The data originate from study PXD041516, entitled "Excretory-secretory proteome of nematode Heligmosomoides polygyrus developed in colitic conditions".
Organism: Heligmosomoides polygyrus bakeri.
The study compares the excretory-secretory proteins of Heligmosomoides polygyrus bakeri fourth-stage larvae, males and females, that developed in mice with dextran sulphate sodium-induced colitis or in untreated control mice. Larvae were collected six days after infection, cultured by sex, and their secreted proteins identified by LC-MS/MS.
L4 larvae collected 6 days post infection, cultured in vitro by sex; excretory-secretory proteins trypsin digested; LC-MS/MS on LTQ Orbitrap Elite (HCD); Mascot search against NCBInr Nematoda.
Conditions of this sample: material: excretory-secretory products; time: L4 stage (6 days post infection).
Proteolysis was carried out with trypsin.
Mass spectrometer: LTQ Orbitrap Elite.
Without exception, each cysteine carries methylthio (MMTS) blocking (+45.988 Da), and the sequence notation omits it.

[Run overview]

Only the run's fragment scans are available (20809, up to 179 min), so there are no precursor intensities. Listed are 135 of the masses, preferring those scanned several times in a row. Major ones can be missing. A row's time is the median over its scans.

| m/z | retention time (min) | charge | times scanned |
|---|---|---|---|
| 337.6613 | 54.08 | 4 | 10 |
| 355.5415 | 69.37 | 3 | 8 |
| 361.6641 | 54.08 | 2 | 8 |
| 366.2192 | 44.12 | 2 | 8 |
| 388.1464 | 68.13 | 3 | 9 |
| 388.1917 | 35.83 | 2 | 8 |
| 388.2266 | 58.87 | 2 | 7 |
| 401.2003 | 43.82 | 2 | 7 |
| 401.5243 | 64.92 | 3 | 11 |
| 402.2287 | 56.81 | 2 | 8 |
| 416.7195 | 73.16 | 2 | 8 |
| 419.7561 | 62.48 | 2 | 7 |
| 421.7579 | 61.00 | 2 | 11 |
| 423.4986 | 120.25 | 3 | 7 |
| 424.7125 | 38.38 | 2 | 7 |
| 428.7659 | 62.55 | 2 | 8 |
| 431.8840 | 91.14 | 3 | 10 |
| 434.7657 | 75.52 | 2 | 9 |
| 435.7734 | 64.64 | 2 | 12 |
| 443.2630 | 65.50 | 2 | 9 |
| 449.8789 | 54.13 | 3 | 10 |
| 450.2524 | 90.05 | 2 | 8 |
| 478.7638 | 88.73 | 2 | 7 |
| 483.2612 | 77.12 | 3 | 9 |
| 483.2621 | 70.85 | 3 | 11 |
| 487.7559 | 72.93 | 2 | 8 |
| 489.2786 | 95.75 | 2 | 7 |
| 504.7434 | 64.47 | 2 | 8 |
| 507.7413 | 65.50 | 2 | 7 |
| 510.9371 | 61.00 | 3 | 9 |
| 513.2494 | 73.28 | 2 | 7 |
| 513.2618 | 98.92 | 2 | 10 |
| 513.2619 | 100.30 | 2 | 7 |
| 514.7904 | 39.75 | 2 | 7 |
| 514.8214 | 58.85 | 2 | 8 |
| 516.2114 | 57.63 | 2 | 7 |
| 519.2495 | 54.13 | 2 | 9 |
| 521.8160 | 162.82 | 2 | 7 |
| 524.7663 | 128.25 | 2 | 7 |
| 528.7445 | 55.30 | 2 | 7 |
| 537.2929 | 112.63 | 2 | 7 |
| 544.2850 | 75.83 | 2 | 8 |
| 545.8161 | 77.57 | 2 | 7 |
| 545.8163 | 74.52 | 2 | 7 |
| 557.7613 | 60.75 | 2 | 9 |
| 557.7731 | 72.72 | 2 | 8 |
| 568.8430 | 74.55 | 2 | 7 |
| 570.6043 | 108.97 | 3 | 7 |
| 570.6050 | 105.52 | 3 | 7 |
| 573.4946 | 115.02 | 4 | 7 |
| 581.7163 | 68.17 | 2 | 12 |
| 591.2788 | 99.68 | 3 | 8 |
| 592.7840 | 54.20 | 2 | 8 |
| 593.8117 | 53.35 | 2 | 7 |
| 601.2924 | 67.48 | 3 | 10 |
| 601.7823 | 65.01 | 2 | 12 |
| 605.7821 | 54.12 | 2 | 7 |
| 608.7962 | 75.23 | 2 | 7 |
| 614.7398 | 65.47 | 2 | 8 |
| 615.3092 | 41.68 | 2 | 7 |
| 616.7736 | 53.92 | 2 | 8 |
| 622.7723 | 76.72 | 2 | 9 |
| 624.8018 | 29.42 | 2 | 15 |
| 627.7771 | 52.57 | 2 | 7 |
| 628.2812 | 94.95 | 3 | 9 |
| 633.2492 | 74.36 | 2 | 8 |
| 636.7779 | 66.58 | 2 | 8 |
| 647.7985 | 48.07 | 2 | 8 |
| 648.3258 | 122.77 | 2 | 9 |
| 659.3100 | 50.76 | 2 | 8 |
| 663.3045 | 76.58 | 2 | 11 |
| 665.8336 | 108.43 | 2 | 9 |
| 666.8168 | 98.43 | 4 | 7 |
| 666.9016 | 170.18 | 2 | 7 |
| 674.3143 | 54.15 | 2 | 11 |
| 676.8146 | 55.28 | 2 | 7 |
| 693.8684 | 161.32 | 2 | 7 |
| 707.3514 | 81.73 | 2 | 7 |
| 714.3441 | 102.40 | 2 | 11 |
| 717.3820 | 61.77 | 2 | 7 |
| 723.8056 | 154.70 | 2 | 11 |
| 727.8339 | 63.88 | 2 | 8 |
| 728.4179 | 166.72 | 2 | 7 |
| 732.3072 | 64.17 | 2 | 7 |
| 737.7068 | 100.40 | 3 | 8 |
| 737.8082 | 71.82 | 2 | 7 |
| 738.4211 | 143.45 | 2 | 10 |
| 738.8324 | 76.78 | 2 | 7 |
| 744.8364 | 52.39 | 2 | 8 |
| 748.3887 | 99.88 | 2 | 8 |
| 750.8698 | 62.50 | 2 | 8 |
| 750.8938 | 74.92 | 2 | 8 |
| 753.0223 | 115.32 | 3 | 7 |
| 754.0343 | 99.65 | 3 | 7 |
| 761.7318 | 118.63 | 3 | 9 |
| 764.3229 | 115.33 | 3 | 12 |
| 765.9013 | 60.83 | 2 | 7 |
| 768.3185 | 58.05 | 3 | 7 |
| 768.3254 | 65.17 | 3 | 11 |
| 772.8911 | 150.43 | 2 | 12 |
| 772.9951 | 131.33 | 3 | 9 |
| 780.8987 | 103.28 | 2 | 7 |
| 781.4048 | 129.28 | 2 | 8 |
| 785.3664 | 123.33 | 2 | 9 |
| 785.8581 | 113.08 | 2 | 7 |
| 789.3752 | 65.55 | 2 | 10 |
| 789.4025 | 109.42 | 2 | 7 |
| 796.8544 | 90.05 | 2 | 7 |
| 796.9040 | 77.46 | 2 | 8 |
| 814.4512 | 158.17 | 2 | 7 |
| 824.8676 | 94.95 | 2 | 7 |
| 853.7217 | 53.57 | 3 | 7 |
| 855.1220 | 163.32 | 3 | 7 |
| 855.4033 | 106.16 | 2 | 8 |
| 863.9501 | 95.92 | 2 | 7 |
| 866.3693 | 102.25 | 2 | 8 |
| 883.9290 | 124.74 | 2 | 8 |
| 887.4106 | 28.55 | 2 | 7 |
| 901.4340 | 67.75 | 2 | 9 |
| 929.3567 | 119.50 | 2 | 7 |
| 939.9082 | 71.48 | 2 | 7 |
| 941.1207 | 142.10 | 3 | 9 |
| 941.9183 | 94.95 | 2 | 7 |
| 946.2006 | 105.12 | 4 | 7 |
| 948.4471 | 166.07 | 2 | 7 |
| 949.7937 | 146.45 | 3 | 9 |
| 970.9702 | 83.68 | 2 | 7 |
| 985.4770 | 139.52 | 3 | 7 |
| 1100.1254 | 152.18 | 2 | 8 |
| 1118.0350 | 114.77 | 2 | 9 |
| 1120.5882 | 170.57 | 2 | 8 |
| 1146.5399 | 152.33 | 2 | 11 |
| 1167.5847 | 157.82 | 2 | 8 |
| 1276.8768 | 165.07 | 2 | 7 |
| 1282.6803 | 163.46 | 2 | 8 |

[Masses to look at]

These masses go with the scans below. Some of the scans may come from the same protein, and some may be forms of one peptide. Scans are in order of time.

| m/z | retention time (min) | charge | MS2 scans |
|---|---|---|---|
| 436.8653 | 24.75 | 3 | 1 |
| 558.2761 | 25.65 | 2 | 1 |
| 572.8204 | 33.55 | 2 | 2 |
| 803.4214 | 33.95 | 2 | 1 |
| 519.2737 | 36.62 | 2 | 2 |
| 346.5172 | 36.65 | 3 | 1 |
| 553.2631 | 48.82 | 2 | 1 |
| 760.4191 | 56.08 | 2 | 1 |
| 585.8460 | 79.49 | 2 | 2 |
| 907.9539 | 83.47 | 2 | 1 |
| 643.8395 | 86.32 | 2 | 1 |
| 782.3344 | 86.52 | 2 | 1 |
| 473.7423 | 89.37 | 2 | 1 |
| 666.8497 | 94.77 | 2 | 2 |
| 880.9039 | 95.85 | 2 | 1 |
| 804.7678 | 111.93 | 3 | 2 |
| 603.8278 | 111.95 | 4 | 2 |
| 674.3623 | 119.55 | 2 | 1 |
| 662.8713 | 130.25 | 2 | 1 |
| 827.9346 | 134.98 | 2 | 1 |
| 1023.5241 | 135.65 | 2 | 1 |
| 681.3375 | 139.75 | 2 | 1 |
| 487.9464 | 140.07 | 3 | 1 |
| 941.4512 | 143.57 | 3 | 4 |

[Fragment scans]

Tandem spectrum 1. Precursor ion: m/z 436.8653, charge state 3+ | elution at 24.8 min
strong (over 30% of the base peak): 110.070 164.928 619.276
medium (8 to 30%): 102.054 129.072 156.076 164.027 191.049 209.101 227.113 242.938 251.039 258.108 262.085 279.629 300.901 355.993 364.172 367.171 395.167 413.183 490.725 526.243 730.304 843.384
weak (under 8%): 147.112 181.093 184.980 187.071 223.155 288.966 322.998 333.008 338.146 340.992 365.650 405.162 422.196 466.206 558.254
Sequences that fit:
- AGEAHIGDGHHAH [0.99]
Annotated peaks: {"y1": 156.076, "y2": 227.113, "y3": 364.172, "y5": 558.254, "y5++": 279.629, "y7": 730.304, "y7++": 365.650, "y8": 843.384, "y8++": 422.196, "y9++": 490.725, "y10++": 526.243, "y12++": 619.276, "y12+++": 413.183, "b3": 258.108, "b5": 466.206, "y2-H2O": 209.101, "int. GE": 187.071, "int. EAH": 338.146, "int. GEAH": 395.167, "immonium E": 102.054, "immonium H": 110.070}

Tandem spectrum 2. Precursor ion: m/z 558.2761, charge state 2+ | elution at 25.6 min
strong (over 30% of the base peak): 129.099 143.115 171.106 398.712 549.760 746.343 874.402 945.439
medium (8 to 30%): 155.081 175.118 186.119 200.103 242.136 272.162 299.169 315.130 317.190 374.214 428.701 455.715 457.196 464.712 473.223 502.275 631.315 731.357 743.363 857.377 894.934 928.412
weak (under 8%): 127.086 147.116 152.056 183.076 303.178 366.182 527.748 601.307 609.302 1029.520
Sequences that fit:
- AVAQDEQAQR [0.99]
Annotated peaks: {"y1": 175.118, "y2": 303.178, "y3": 374.214, "y4": 502.275, "y5": 631.315, "y6": 746.343, "y7": 874.402, "y8": 945.439, "y8++": 473.223, "y7-NH3": 857.377, "y7-H2O++": 428.701, "y8-NH3": 928.412, "y8-NH3++": 464.712, "precursor-NH3++": 549.760, "int. AQ": 200.103, "int. VAQ": 299.169, "int. AQD": 315.130}

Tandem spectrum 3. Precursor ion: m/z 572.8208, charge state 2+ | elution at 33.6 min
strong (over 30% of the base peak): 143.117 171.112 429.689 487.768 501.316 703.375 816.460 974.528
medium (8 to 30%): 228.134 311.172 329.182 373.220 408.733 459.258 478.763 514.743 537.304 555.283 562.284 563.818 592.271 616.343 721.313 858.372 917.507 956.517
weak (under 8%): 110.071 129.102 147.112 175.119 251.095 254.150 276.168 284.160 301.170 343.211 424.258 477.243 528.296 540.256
Sequences that fit:
- AVGTLSDKPTR [0.99]
Annotated peaks: {"y1": 175.119, "y2": 276.168, "y3": 373.220, "y4": 501.316, "y5": 616.343, "y6": 703.375, "y7": 816.460, "y7++": 408.733, "y8": 917.507, "y8++": 459.258, "y9": 974.528, "y9++": 487.768, "y10++": 537.304, "b2": 171.112, "b3": 228.134, "b4": 329.182, "y9-H2O": 956.517, "y9-H2O++": 478.763, "y10-H2O++": 528.296, "b4-H2O": 311.172, "b5-H2O": 424.258, "a2": 143.117, "precursor-H2O++": 563.818}

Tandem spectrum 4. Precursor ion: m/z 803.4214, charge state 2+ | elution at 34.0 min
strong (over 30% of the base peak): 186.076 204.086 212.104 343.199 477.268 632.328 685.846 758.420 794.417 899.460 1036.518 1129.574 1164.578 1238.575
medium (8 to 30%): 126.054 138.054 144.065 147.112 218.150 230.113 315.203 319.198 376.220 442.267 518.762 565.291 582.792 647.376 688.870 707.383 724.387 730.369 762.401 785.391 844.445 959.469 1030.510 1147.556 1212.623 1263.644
Sequences that fit:
- ASALVQHHDAVTGTAK [0.99]
Annotated peaks: {"y1": 147.112, "y2": 218.150, "y3": 319.198, "y4": 376.220, "y5": 477.268, "y7": 647.376, "y8": 762.401, "y9": 899.460, "y10": 1036.518, "y10++": 518.762, "y11": 1164.578, "y11++": 582.792, "y12": 1263.644, "y12++": 632.328, "y13++": 688.870, "y14++": 724.387, "b3": 230.113, "b4": 343.199, "b5": 442.267, "b7": 707.383, "b8": 844.445, "b9": 959.469, "b10": 1030.510, "b11": 1129.574, "b11++": 565.291, "b15++": 730.369, "y11-NH3": 1147.556, "b3-H2O": 212.104, "b12-H2O": 1212.623, "b14-H2O++": 685.846, "a4": 315.203, "precursor-H2O++": 794.417}

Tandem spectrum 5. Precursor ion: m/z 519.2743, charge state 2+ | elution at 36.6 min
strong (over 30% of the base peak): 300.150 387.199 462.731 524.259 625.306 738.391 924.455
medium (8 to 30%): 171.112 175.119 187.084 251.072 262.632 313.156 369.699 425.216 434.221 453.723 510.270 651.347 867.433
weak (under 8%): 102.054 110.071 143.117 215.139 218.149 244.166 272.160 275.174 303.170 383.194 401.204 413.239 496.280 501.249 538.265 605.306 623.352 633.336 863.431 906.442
Sequences that fit:
- IGELTHPDR [0.99]
Annotated peaks: {"y1": 175.119, "y3": 387.199, "y4": 524.259, "y4++": 262.632, "y5": 625.306, "y5++": 313.156, "y6": 738.391, "y6++": 369.699, "y7": 867.433, "y7++": 434.221, "y8": 924.455, "y8++": 462.731, "b2": 171.112, "b4": 413.239, "b6": 651.347, "b8": 863.431, "y7-H2O++": 425.216, "y8-H2O": 906.442, "y8-H2O++": 453.723, "b5-H2O": 496.280, "b6-H2O": 633.336, "a2": 143.117, "a3": 272.160, "a6": 623.352, "precursor-H2O++": 510.270, "int. LT": 215.139, "int. GELT": 401.204, "immonium E": 102.054, "immonium H": 110.071}

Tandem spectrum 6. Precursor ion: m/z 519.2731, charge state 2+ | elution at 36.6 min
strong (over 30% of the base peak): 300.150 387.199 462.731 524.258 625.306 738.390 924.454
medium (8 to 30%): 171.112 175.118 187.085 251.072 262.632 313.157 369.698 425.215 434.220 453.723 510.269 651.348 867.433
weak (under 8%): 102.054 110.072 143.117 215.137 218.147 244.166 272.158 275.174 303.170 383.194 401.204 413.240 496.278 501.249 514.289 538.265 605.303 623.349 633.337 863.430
The same precursor as scan 5 and at about the same time. Shared peaks include scan 5's y5, y5++, y6, y6++, y7, y7++, y8 and y8++.
Sequences that fit:
- IGELTHPDR [0.99]
Annotated peaks: {"y1": 175.118, "y3": 387.199, "y4": 524.258, "y4++": 262.632, "y5": 625.306, "y5++": 313.157, "y6": 738.390, "y6++": 369.698, "y7": 867.433, "y7++": 434.220, "y8": 924.454, "y8++": 462.731, "b2": 171.112, "b4": 413.240, "b5": 514.289, "b6": 651.348, "b8": 863.430, "y7-H2O++": 425.215, "y8-H2O++": 453.723, "b5-H2O": 496.278, "b6-H2O": 633.337, "a2": 143.117, "a3": 272.158, "a6": 623.349, "precursor-H2O++": 510.269, "int. LT": 215.137, "int. GELT": 401.204, "immonium E": 102.054, "immonium H": 110.072}

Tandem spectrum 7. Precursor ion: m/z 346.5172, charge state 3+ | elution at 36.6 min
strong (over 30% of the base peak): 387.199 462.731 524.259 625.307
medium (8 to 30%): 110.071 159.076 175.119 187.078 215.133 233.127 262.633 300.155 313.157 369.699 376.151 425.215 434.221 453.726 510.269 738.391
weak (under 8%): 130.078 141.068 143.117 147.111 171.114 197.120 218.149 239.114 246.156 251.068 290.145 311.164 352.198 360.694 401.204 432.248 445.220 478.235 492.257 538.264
The same neutral mass as scan 6, at another charge and at about the same time. Recurring here: scan 6's y4, y4++, y5, y5++, y6, y6++, y7++ and y8++.
Sequences that fit:
- IGELTHPDR [0.99]
Annotated peaks: {"y1": 175.119, "y2": 290.145, "y3": 387.199, "y4": 524.259, "y4++": 262.633, "y5": 625.307, "y5++": 313.157, "y6": 738.391, "y6++": 369.699, "y7++": 434.221, "y8++": 462.731, "b2": 171.114, "b3": 300.155, "y6-H2O++": 360.694, "y7-H2O++": 425.215, "y8-H2O++": 453.726, "a2": 143.117, "int. TH": 239.114, "int. LTH": 352.198, "int. GELT": 401.204, "immonium H": 110.071}

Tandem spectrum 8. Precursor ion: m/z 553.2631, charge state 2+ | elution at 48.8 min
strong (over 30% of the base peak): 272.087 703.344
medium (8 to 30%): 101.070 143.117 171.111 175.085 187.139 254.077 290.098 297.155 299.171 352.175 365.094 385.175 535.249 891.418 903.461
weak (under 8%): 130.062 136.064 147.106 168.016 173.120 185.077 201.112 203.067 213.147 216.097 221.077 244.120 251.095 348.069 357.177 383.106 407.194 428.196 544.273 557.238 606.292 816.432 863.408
Sequences that fit:
- DSSLPAQMEK [0.99]
Annotated peaks: {"y3": 407.194, "y4": 535.249, "y5": 606.292, "y6": 703.344, "y6++": 352.175, "y7": 816.432, "y8": 903.461, "b2": 203.067, "b3": 290.098, "b3-H2O": 272.087, "b4-H2O": 385.175, "int. PAQ": 297.155, "int. PAQM": 428.196, "int. PAQME": 557.238, "immonium Q": 101.070}

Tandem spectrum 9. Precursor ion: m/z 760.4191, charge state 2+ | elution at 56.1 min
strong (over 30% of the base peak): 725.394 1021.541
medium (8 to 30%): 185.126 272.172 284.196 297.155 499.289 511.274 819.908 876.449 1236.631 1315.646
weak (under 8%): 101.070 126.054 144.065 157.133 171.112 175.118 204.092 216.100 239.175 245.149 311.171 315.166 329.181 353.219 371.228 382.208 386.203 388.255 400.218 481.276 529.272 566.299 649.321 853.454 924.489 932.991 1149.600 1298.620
Sequences that fit:
- IAVSQPAQPVGAEPR [0.90]
Annotated peaks: {"y1": 175.118, "y2": 272.172, "y5": 529.272, "y7": 725.394, "y8": 853.454, "y9": 924.489, "y10": 1021.541, "y10++": 511.274, "y11": 1149.600, "y12": 1236.631, "b2": 185.126, "b3": 284.196, "b4": 371.228, "b5": 499.289, "y11-H2O++": 566.299, "b4-H2O": 353.219, "b5-H2O": 481.276, "a2": 157.133, "int. AV": 171.112, "int. SQ": 216.100, "int. QPA": 297.155, "int. VSQ": 315.166, "int. QPVG": 382.208, "int. AVSQ": 386.203, "immonium Q": 101.070}

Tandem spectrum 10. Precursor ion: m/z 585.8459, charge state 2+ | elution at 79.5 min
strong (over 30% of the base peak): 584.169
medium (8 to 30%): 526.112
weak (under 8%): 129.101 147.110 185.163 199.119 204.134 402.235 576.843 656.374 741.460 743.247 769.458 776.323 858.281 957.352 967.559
Sequences that fit:
- RLDISALPTGK [0.90]
Annotated peaks: {"y2": 204.134, "y4": 402.235, "b6": 656.374, "b7": 769.458, "b9": 967.559, "y1-H2O": 129.101, "a7": 741.460, "precursor-H2O++": 576.843}

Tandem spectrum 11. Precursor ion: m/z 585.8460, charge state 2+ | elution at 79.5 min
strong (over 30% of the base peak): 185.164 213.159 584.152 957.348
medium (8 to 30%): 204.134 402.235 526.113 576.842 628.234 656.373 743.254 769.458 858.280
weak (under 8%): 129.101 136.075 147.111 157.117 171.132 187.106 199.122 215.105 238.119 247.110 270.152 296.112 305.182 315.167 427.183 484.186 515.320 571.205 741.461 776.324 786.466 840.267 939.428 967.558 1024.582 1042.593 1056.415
The same precursor as scan 10 and at about the same time. Shared peaks include scan 10's b6, b7, b9, y2 and y4.
Sequences that fit:
- RLDISALPTGK [0.99]
Annotated peaks: {"y1": 147.111, "y2": 204.134, "y3": 305.182, "y4": 402.235, "y5": 515.320, "y8": 786.466, "b6": 656.373, "b7": 769.458, "b9": 967.558, "b10": 1024.582, "y1-H2O": 129.101, "y2-NH3": 187.106, "a7": 741.461, "precursor-H2O++": 576.842}

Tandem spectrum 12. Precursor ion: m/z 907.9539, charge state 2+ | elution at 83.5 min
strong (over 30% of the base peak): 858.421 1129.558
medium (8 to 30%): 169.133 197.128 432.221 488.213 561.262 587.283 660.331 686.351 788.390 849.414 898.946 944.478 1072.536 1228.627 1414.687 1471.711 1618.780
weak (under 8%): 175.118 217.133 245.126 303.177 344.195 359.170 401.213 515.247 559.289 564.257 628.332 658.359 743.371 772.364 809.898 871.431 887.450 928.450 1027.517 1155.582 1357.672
Sequences that fit:
- VPFGGEVGQGVQVEEQR [0.99]
Annotated peaks: {"y1": 175.118, "y2": 303.177, "y3": 432.221, "y4": 561.262, "y5": 660.331, "y6": 788.390, "y7": 887.450, "y8": 944.478, "y9": 1072.536, "y10": 1129.558, "y11": 1228.627, "y12": 1357.672, "y13": 1414.687, "y14": 1471.711, "y15": 1618.780, "y15++": 809.898, "y16++": 858.421, "b2": 197.128, "b3": 344.195, "b4": 401.213, "b6": 587.283, "b7": 686.351, "b8": 743.371, "b9": 871.431, "b10": 928.450, "b11": 1027.517, "b12": 1155.582, "y16-H2O++": 849.414, "a2": 169.133, "a6": 559.289, "a7": 658.359, "precursor-H2O++": 898.946, "int. PF-CO": 217.133, "int. PF": 245.126, "int. PFGG": 359.170, "int. PFGGE": 488.213}

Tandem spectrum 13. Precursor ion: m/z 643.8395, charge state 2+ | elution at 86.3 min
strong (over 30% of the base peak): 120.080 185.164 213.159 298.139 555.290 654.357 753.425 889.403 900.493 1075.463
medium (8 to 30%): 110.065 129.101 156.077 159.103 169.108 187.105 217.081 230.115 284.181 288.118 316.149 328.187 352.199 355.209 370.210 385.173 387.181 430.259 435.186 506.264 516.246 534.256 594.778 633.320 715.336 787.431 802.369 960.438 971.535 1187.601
Sequences that fit:
- VSEAFVVGQTIH [0.99]
Annotated peaks: {"y1": 156.077, "y3": 370.210, "y5": 555.290, "y6": 654.357, "y7": 753.425, "y8": 900.493, "y9": 971.535, "y11": 1187.601, "b2": 187.105, "b3": 316.149, "b4": 387.181, "b5": 534.256, "b6": 633.320, "y3-H2O": 352.199, "b3-H2O": 298.139, "b5-H2O": 516.246, "a5": 506.264, "int. SE": 217.081, "int. QT": 230.115, "int. SEA": 288.118, "int. SEAF": 435.186, "immonium F": 120.080}

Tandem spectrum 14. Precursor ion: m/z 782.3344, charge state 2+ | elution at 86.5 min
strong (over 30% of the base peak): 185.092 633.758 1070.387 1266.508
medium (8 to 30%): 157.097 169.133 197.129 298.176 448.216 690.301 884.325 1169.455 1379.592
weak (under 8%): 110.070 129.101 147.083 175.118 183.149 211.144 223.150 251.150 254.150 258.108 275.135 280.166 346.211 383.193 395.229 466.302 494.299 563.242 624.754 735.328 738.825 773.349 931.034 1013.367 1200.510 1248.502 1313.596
Sequences that fit:
- SPLPVGECTADASDR [0.90]
Annotated peaks: {"y1": 175.118, "y4": 448.216, "y5": 563.242, "y7": 735.328, "y8": 884.325, "y9": 1013.367, "y10": 1070.387, "y11": 1169.455, "y12": 1266.508, "y12++": 633.758, "y13": 1379.592, "y13++": 690.301, "y14++": 738.825, "b2": 185.092, "b3": 298.176, "b4": 395.229, "b5": 494.299, "y12-H2O": 1248.502, "y12-H2O++": 624.754, "b3-H2O": 280.166, "a2": 157.097, "a5": 466.302, "int. PV-CO": 169.133, "int. PL-CO": 183.149, "int. PV": 197.129, "int. PL": 211.144, "int. PVG": 254.150, "int. ADA": 258.108, "int. PVGE": 383.193}

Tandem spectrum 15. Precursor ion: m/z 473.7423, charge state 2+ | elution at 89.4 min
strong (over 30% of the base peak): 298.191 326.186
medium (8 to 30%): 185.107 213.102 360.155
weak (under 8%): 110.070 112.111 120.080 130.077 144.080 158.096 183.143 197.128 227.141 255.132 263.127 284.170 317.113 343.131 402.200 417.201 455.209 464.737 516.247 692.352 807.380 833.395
Sequences that fit:
- [Delta:H(2)C(2)]-IDFNFHK [0.35]
- something else [0.65]
Annotated peaks: {"y2": 284.170, "y5": 692.352, "y6": 807.380, "b2": 255.132, "b3": 402.200, "b4": 516.247, "a1": 112.111, "a2": 227.141, "precursor-H2O++": 464.737, "immonium H": 110.070, "immonium F": 120.080}

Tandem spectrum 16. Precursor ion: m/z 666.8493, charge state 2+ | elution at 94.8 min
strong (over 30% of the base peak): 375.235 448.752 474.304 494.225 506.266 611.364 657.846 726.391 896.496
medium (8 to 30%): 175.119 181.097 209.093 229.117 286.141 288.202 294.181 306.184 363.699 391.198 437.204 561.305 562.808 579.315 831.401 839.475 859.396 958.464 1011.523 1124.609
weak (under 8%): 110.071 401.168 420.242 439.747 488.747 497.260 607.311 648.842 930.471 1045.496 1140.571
Sequences that fit:
- [Gln->pyro-Glu]-QPLDGIDHVSIR [0.99]
Annotated peaks: {"y1": 175.119, "y2": 288.202, "y3": 375.235, "y4": 474.304, "y5": 611.364, "y6": 726.391, "y6++": 363.699, "y7": 839.475, "y7++": 420.242, "y8": 896.496, "y8++": 448.752, "y9": 1011.523, "y9++": 506.266, "y10": 1124.609, "y10++": 562.808, "b2": 209.093, "b4": 437.204, "b5": 494.225, "b6": 607.311, "b8": 859.396, "b9": 958.464, "b10": 1045.496, "y8-H2O++": 439.747, "y9-H2O++": 497.260, "b11-H2O": 1140.571, "a2": 181.097, "a3": 294.181, "a6": 579.315, "a8": 831.401, "a9": 930.471, "precursor-H2O++": 657.846, "int. LD": 229.117, "int. LDG": 286.141, "int. DGID": 401.168, "immonium H": 110.071}

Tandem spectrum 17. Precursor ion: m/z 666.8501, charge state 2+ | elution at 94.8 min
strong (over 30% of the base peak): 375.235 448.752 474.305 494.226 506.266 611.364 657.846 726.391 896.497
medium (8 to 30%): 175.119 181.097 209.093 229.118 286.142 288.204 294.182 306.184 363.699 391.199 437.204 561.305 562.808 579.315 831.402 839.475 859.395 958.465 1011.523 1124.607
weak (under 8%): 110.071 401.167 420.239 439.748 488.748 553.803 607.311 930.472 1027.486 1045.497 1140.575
Same precursor as scan 16 and at about the same time. Shared peaks include that scan's y7, y7++, y8, y8++, y9, y9++, y10 and y10++.
Sequences that fit:
- [Gln->pyro-Glu]-QPLDGIDHVSIR [0.99]
Annotated peaks: {"y1": 175.119, "y2": 288.204, "y3": 375.235, "y4": 474.305, "y5": 611.364, "y6": 726.391, "y6++": 363.699, "y7": 839.475, "y7++": 420.239, "y8": 896.497, "y8++": 448.752, "y9": 1011.523, "y9++": 506.266, "y10": 1124.607, "y10++": 562.808, "b2": 209.093, "b4": 437.204, "b5": 494.226, "b6": 607.311, "b8": 859.395, "b9": 958.465, "b10": 1045.497, "y8-H2O++": 439.748, "y10-H2O++": 553.803, "b10-H2O": 1027.486, "b11-H2O": 1140.575, "a2": 181.097, "a3": 294.182, "a6": 579.315, "a8": 831.402, "a9": 930.472, "precursor-H2O++": 657.846, "int. LD": 229.118, "int. LDG": 286.142, "int. DGID": 401.167, "immonium H": 110.071}

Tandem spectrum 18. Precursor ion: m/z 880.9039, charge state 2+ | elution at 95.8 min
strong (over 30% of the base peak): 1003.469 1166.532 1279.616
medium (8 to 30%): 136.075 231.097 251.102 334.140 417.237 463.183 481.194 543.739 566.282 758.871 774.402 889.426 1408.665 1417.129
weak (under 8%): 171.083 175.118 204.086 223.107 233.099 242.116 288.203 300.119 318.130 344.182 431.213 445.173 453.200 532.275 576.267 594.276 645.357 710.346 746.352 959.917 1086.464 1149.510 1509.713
Sequences that fit:
- YSTEIYNDELDEIR as its M+1 isotope [0.75]
- YSTEIYNDELDELR as its M+1 isotope [0.25]
Annotated peaks for the leading candidate: {"y1": 175.118, "y2": 288.203, "y4": 532.275, "y5": 645.357, "y6": 774.402, "y7": 889.426, "y8": 1003.469, "y9": 1166.532, "y10": 1279.616, "y11": 1408.665, "y12": 1509.713, "b2": 251.102, "b4": 481.194, "b5": 594.276, "y9-NH3": 1149.510, "y12-H2O++": 746.352, "b3-H2O": 334.140, "b4-H2O": 463.183, "b5-H2O": 576.267, "a2": 223.107, "a4": 453.200, "a5": 566.282, "int. TE": 231.097, "int. STE-H2O": 300.119, "int. STE": 318.130, "int. TEI": 344.182, "int. STEI": 431.213, "immonium Y": 136.075}

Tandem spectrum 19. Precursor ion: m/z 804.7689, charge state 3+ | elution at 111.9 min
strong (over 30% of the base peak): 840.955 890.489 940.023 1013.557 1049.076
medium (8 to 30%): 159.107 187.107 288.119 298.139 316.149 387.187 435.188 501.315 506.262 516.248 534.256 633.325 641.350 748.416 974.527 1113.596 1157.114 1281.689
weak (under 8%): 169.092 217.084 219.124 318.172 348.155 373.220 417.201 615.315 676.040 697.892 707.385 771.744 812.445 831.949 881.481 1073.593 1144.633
Against scan 13, this peptide measures about 1125.62 Da heavier. Recurring here: that scan's b2, b3, b4, b5 and b6. Moved by the same mass: that scan's y1 to 1281.689 (y12 here).
Sequences that fit:
- VSEAFVVGQTIHAVGTLSDKPTR [0.99]
Annotated peaks: {"y3": 373.220, "y4": 501.315, "y9": 974.527, "y10": 1073.593, "y11": 1144.633, "y12": 1281.689, "y12++": 641.350, "y13++": 697.892, "y14++": 748.416, "y15++": 812.445, "y16++": 840.955, "y17++": 890.489, "y18++": 940.023, "y19++": 1013.557, "y20++": 1049.076, "y21++": 1113.596, "y22++": 1157.114, "y22+++": 771.744, "b2": 187.107, "b3": 316.149, "b4": 387.187, "b5": 534.256, "b6": 633.325, "y16-H2O++": 831.949, "y17-H2O++": 881.481, "b3-H2O": 298.139, "b5-H2O": 516.248, "b6-H2O": 615.315, "a5": 506.262, "int. SE": 217.084, "int. SEA": 288.119, "int. EAF": 348.155, "int. TLSD": 417.201, "int. SEAF": 435.188}

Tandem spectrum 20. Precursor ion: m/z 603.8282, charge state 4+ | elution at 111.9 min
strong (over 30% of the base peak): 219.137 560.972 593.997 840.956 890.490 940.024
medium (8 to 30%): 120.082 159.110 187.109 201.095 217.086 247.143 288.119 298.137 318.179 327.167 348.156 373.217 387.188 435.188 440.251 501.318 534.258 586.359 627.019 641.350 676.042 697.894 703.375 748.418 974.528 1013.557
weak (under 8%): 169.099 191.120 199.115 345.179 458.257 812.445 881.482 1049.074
The same neutral mass as scan 19, in a different charge state and at about the same time. Recurring here: that scan's y13++, y14++, y15++, y16++, y17++, y18++, y19++ and y20++.
Sequences that fit:
- VSEAFVVGQTIHAVGTLSDKPTR [0.99]
Annotated peaks: {"y3": 373.217, "y4": 501.318, "y6": 703.375, "y9": 974.528, "y12++": 641.350, "y13++": 697.894, "y14++": 748.418, "y15++": 812.445, "y16++": 840.956, "y16+++": 560.972, "y17++": 890.490, "y17+++": 593.997, "y18++": 940.024, "y18+++": 627.019, "y19++": 1013.557, "y19+++": 676.042, "y20++": 1049.074, "b2": 187.109, "b4": 387.188, "b5": 534.258, "y17-H2O++": 881.482, "b2-H2O": 169.099, "b3-H2O": 298.137, "int. FV": 247.143, "int. SEA": 288.119, "int. EAF": 348.156, "int. SEAF": 435.188, "immonium F": 120.082}

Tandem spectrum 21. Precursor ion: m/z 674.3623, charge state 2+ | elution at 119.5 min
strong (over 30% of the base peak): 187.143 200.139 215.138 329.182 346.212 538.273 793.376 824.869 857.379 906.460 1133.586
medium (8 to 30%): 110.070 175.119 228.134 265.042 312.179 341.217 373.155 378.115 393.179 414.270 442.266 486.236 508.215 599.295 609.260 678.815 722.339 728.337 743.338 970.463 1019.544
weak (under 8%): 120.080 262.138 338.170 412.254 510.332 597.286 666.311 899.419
Sequences that fit:
- TLNIIAITDMDK [0.99]
Annotated peaks: {"y2": 262.138, "y3": 393.179, "y5": 609.260, "y6": 722.339, "y7": 793.376, "y8": 906.460, "y9": 1019.544, "y10": 1133.586, "b2": 215.138, "b3": 329.182, "b4": 442.266, "a2": 187.143, "a4": 414.270, "int. LN-CO": 200.139, "int. LN": 228.134, "int. LNI": 341.217, "int. NIIA": 412.254}

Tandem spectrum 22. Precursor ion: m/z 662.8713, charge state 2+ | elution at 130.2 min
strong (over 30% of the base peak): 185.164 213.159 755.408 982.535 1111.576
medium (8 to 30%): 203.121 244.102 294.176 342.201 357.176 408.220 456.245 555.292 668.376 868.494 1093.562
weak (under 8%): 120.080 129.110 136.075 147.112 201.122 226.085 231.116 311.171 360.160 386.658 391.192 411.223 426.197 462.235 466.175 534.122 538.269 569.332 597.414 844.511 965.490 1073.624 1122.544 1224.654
Sequences that fit:
- VIENISIFNFK as its M+1 isotope [0.99]
Annotated peaks: {"y1": 147.112, "y2": 294.176, "y3": 408.220, "y4": 555.292, "y5": 668.376, "y6": 755.408, "y7": 868.494, "y8": 982.535, "y9": 1111.576, "y10": 1224.654, "b2": 213.159, "b3": 342.201, "b4": 456.245, "b5": 569.332, "y3-NH3": 391.192, "y4-NH3": 538.269, "y9-H2O": 1093.562, "a2": 185.164, "int. IS": 201.122, "int. IEN": 357.176, "int. SIFN": 462.235, "immonium F": 120.080}

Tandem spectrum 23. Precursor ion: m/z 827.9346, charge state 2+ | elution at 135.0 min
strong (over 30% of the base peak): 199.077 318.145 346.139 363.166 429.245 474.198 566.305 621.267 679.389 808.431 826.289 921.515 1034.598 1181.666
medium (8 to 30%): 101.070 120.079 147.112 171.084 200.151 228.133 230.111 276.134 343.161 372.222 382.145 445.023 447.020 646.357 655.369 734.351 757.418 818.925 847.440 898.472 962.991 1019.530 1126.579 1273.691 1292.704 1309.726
Sequences that fit:
- [Delta:H(2)C(2)]-DGFQFLLEIHGPQK [0.90]
Annotated peaks: {"y1": 147.112, "y3": 372.222, "y4": 429.245, "y5": 566.305, "y6": 679.389, "y7": 808.431, "y8": 921.515, "y9": 1034.598, "y10": 1181.666, "y11": 1309.726, "y11++": 655.369, "y13++": 757.418, "b3": 346.139, "b4": 474.198, "b5": 621.267, "b6": 734.351, "b7": 847.440, "y11-NH3": 1292.704, "y11-H2O++": 646.357, "a3": 318.145, "precursor-H2O++": 818.925, "int. FQ": 276.134, "immonium Q": 101.070, "immonium F": 120.079}

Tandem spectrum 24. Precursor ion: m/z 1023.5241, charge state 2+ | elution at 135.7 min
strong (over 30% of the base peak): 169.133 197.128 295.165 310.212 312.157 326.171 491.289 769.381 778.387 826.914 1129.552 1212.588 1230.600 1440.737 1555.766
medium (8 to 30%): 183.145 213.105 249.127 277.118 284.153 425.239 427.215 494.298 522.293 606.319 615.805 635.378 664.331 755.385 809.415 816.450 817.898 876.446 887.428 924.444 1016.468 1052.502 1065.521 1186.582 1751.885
Sequences that fit:
- FELTGTTHELTPIDPVLY [0.99]
Annotated peaks: {"y2": 295.165, "y4": 491.289, "y5": 606.319, "y7": 816.450, "b2": 277.118, "b8": 887.428, "b9": 1016.468, "b10": 1129.552, "b11": 1230.600, "b11++": 615.805, "b12++": 664.331, "b13": 1440.737, "b14": 1555.766, "b14++": 778.387, "b15++": 826.914, "b16": 1751.885, "b16++": 876.446, "b11-H2O": 1212.588, "b14-H2O++": 769.381, "a2": 249.127, "int. PV-CO": 169.133, "int. PV": 197.128, "int. PVL": 310.212, "int. DPV": 312.157, "int. PID": 326.171, "int. IDPV": 425.239, "int. PIDPV": 522.293, "int. PIDPVL": 635.378}

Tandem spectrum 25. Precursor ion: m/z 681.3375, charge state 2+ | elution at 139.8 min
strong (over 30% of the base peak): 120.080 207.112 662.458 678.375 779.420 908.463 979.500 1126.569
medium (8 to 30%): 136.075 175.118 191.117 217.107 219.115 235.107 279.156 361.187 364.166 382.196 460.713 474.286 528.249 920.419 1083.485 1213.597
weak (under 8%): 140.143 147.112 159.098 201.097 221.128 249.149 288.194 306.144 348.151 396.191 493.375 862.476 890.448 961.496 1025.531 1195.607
Sequences that fit:
- FSFAETGFLWR as its M+1 isotope [0.99]
Annotated peaks: {"y1": 175.118, "y3": 474.286, "y5": 678.375, "y6": 779.420, "y7": 908.463, "y8": 979.500, "y9": 1126.569, "y10": 1213.597, "b2": 235.107, "y7-H2O": 890.448, "y8-H2O": 961.496, "y10-H2O": 1195.607, "b3-H2O": 364.166, "a2": 207.112, "int. FA-CO": 191.117, "int. FA": 219.115, "int. SFA": 306.144, "immonium F": 120.080}

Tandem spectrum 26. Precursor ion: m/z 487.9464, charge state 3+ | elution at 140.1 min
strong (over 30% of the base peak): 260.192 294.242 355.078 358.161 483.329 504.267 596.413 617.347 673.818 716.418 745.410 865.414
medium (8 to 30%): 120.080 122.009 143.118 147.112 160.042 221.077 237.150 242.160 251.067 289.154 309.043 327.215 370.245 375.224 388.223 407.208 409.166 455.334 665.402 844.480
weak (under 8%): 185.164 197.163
Sequences that fit:
- KLQIICVIEDLK as its M+1 isotope [0.99]
Annotated peaks: {"y1": 147.112, "y3": 375.224, "y4": 504.267, "y5": 617.347, "y6": 716.418, "y7": 865.414, "b3": 370.245, "b4": 483.329, "b5": 596.413, "b6": 745.410, "b7": 844.480, "a4": 455.334, "int. IED": 358.161}

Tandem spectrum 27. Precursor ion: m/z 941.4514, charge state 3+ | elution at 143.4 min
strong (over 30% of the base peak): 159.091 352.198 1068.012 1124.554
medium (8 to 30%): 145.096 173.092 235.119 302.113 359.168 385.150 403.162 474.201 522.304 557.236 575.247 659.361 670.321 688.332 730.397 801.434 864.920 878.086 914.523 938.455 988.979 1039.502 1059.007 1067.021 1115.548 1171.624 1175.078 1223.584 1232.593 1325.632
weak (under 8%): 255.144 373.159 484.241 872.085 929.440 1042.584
Sequences that fit: unidentified

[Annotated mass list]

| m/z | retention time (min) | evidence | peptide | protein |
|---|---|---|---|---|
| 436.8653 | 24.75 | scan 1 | AGEAHIGDGHHAH | Reverse transcriptase domain-containing protein (A0A183FMI4) |
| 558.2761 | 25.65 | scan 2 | AVAQDEQAQR | ALMS_motif domain-containing protein (A0A3P8EE50) |
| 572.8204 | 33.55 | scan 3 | AVGTLSDKPTR | Galectin (A0A3P7ZLW5) |
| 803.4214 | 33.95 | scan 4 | ASALVQHHDAVTGTAK | Alpha-mann_mid domain-containing protein (A0A3P8B1I1) |
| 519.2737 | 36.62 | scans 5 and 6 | IGELTHPDR | apy-1.2 |
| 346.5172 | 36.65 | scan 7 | IGELTHPDR | apy-1.2 |
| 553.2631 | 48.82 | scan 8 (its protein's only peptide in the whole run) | DSSLPAQMEK | Death-associated protein 1 (A0A183G7W1) (rests on one peptide) |
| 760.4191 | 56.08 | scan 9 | IAVSQPAQPVGAEPR | ALMS_motif domain-containing protein (A0A3P8EE50) |
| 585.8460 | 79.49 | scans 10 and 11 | RLDISALPTGK | Galectin (A0A3P7ZLW5) |
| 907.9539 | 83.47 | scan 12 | VPFGGEVGQGVQVEEQR | Reverse transcriptase domain-containing protein (A0A183FMI4) |
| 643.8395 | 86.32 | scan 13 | VSEAFVVGQTIH | Galectin (A0A3P7ZLW5) |
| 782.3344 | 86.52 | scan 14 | SPLPVGECTADASDR | a variant or close relative of apy-1.2 |
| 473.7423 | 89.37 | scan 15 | [Delta:H(2)C(2)]-IDFNFHK (only a guess) | Galectin (A0A3P7ZLW5), if the peptide is right |
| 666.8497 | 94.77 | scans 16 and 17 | [Gln->pyro-Glu]-QPLDGIDHVSIR | Galectin (A0A3P7ZLW5) |
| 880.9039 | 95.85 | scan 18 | YSTEIYNDELDEIR as its M+1 isotope (I or L uncertain) | apy-1.2 |
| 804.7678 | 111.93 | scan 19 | VSEAFVVGQTIHAVGTLSDKPTR | Galectin (A0A3P7ZLW5) |
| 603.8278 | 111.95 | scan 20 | VSEAFVVGQTIHAVGTLSDKPTR | Galectin (A0A3P7ZLW5) |
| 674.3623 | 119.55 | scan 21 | TLNIIAITDMDK | apy-1.2 |
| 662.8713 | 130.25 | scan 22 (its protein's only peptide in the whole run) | VIENISIFNFK as its M+1 isotope | Aldo_ket_red domain-containing protein (A0A3P8AFN7) (rests on one peptide) |
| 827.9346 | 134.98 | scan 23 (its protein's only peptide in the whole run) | [Delta:H(2)C(2)]-DGFQFLLEIHGPQK | Ig-like domain-containing protein (A0A3P8AV95) (rests on one peptide) |
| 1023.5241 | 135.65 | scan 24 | FELTGTTHELTPIDPVLY | Transthyretin-like family protein (A0A183FJF0) |
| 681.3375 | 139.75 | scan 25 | FSFAETGFLWR as its M+1 isotope | Alpha-mann_mid domain-containing protein (A0A3P8B1I1) |
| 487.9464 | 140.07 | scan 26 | KLQIICVIEDLK as its M+1 isotope | Elongation factor 1-beta (A0A183FWW6) |
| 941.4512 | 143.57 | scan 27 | no label | - |

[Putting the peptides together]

- Scans 1 and 12: 2 peptides of Reverse transcriptase domain-containing protein (HPBE_LOCUS8611, A0A183FMI4). These scans cover residues 129-145 and 212-224 of its 244 residues.
- Scans 2 and 9: 2 peptides of ALMS_motif domain-containing protein (HPBE_LOCUS16283, A0A3P8EE50). These scans cover residues 130-139 and 264-278 of its 745 residues.
- Scans 3, 10, 11, 13, 16, 17, 19 and 20: 5 peptides of Galectin (HPBE_LOCUS10476, A0A3P7ZLW5). These scans cover residues 37-59, 145-156 and 187-197 of its 317 residues. Scan 15 may belong here too.
- Scans 4 and 25: 2 peptides of Alpha-mann_mid domain-containing protein (HPBE_LOCUS14027, A0A3P8B1I1). These scans cover residues 77-87 and 414-429 of its 569 residues.
- Scans 5, 6, 7, 14, 18 and 21: 4 peptides of Apyrase-1 isoform 2 (apy-1.2, G4WZX5) or of its close relatives.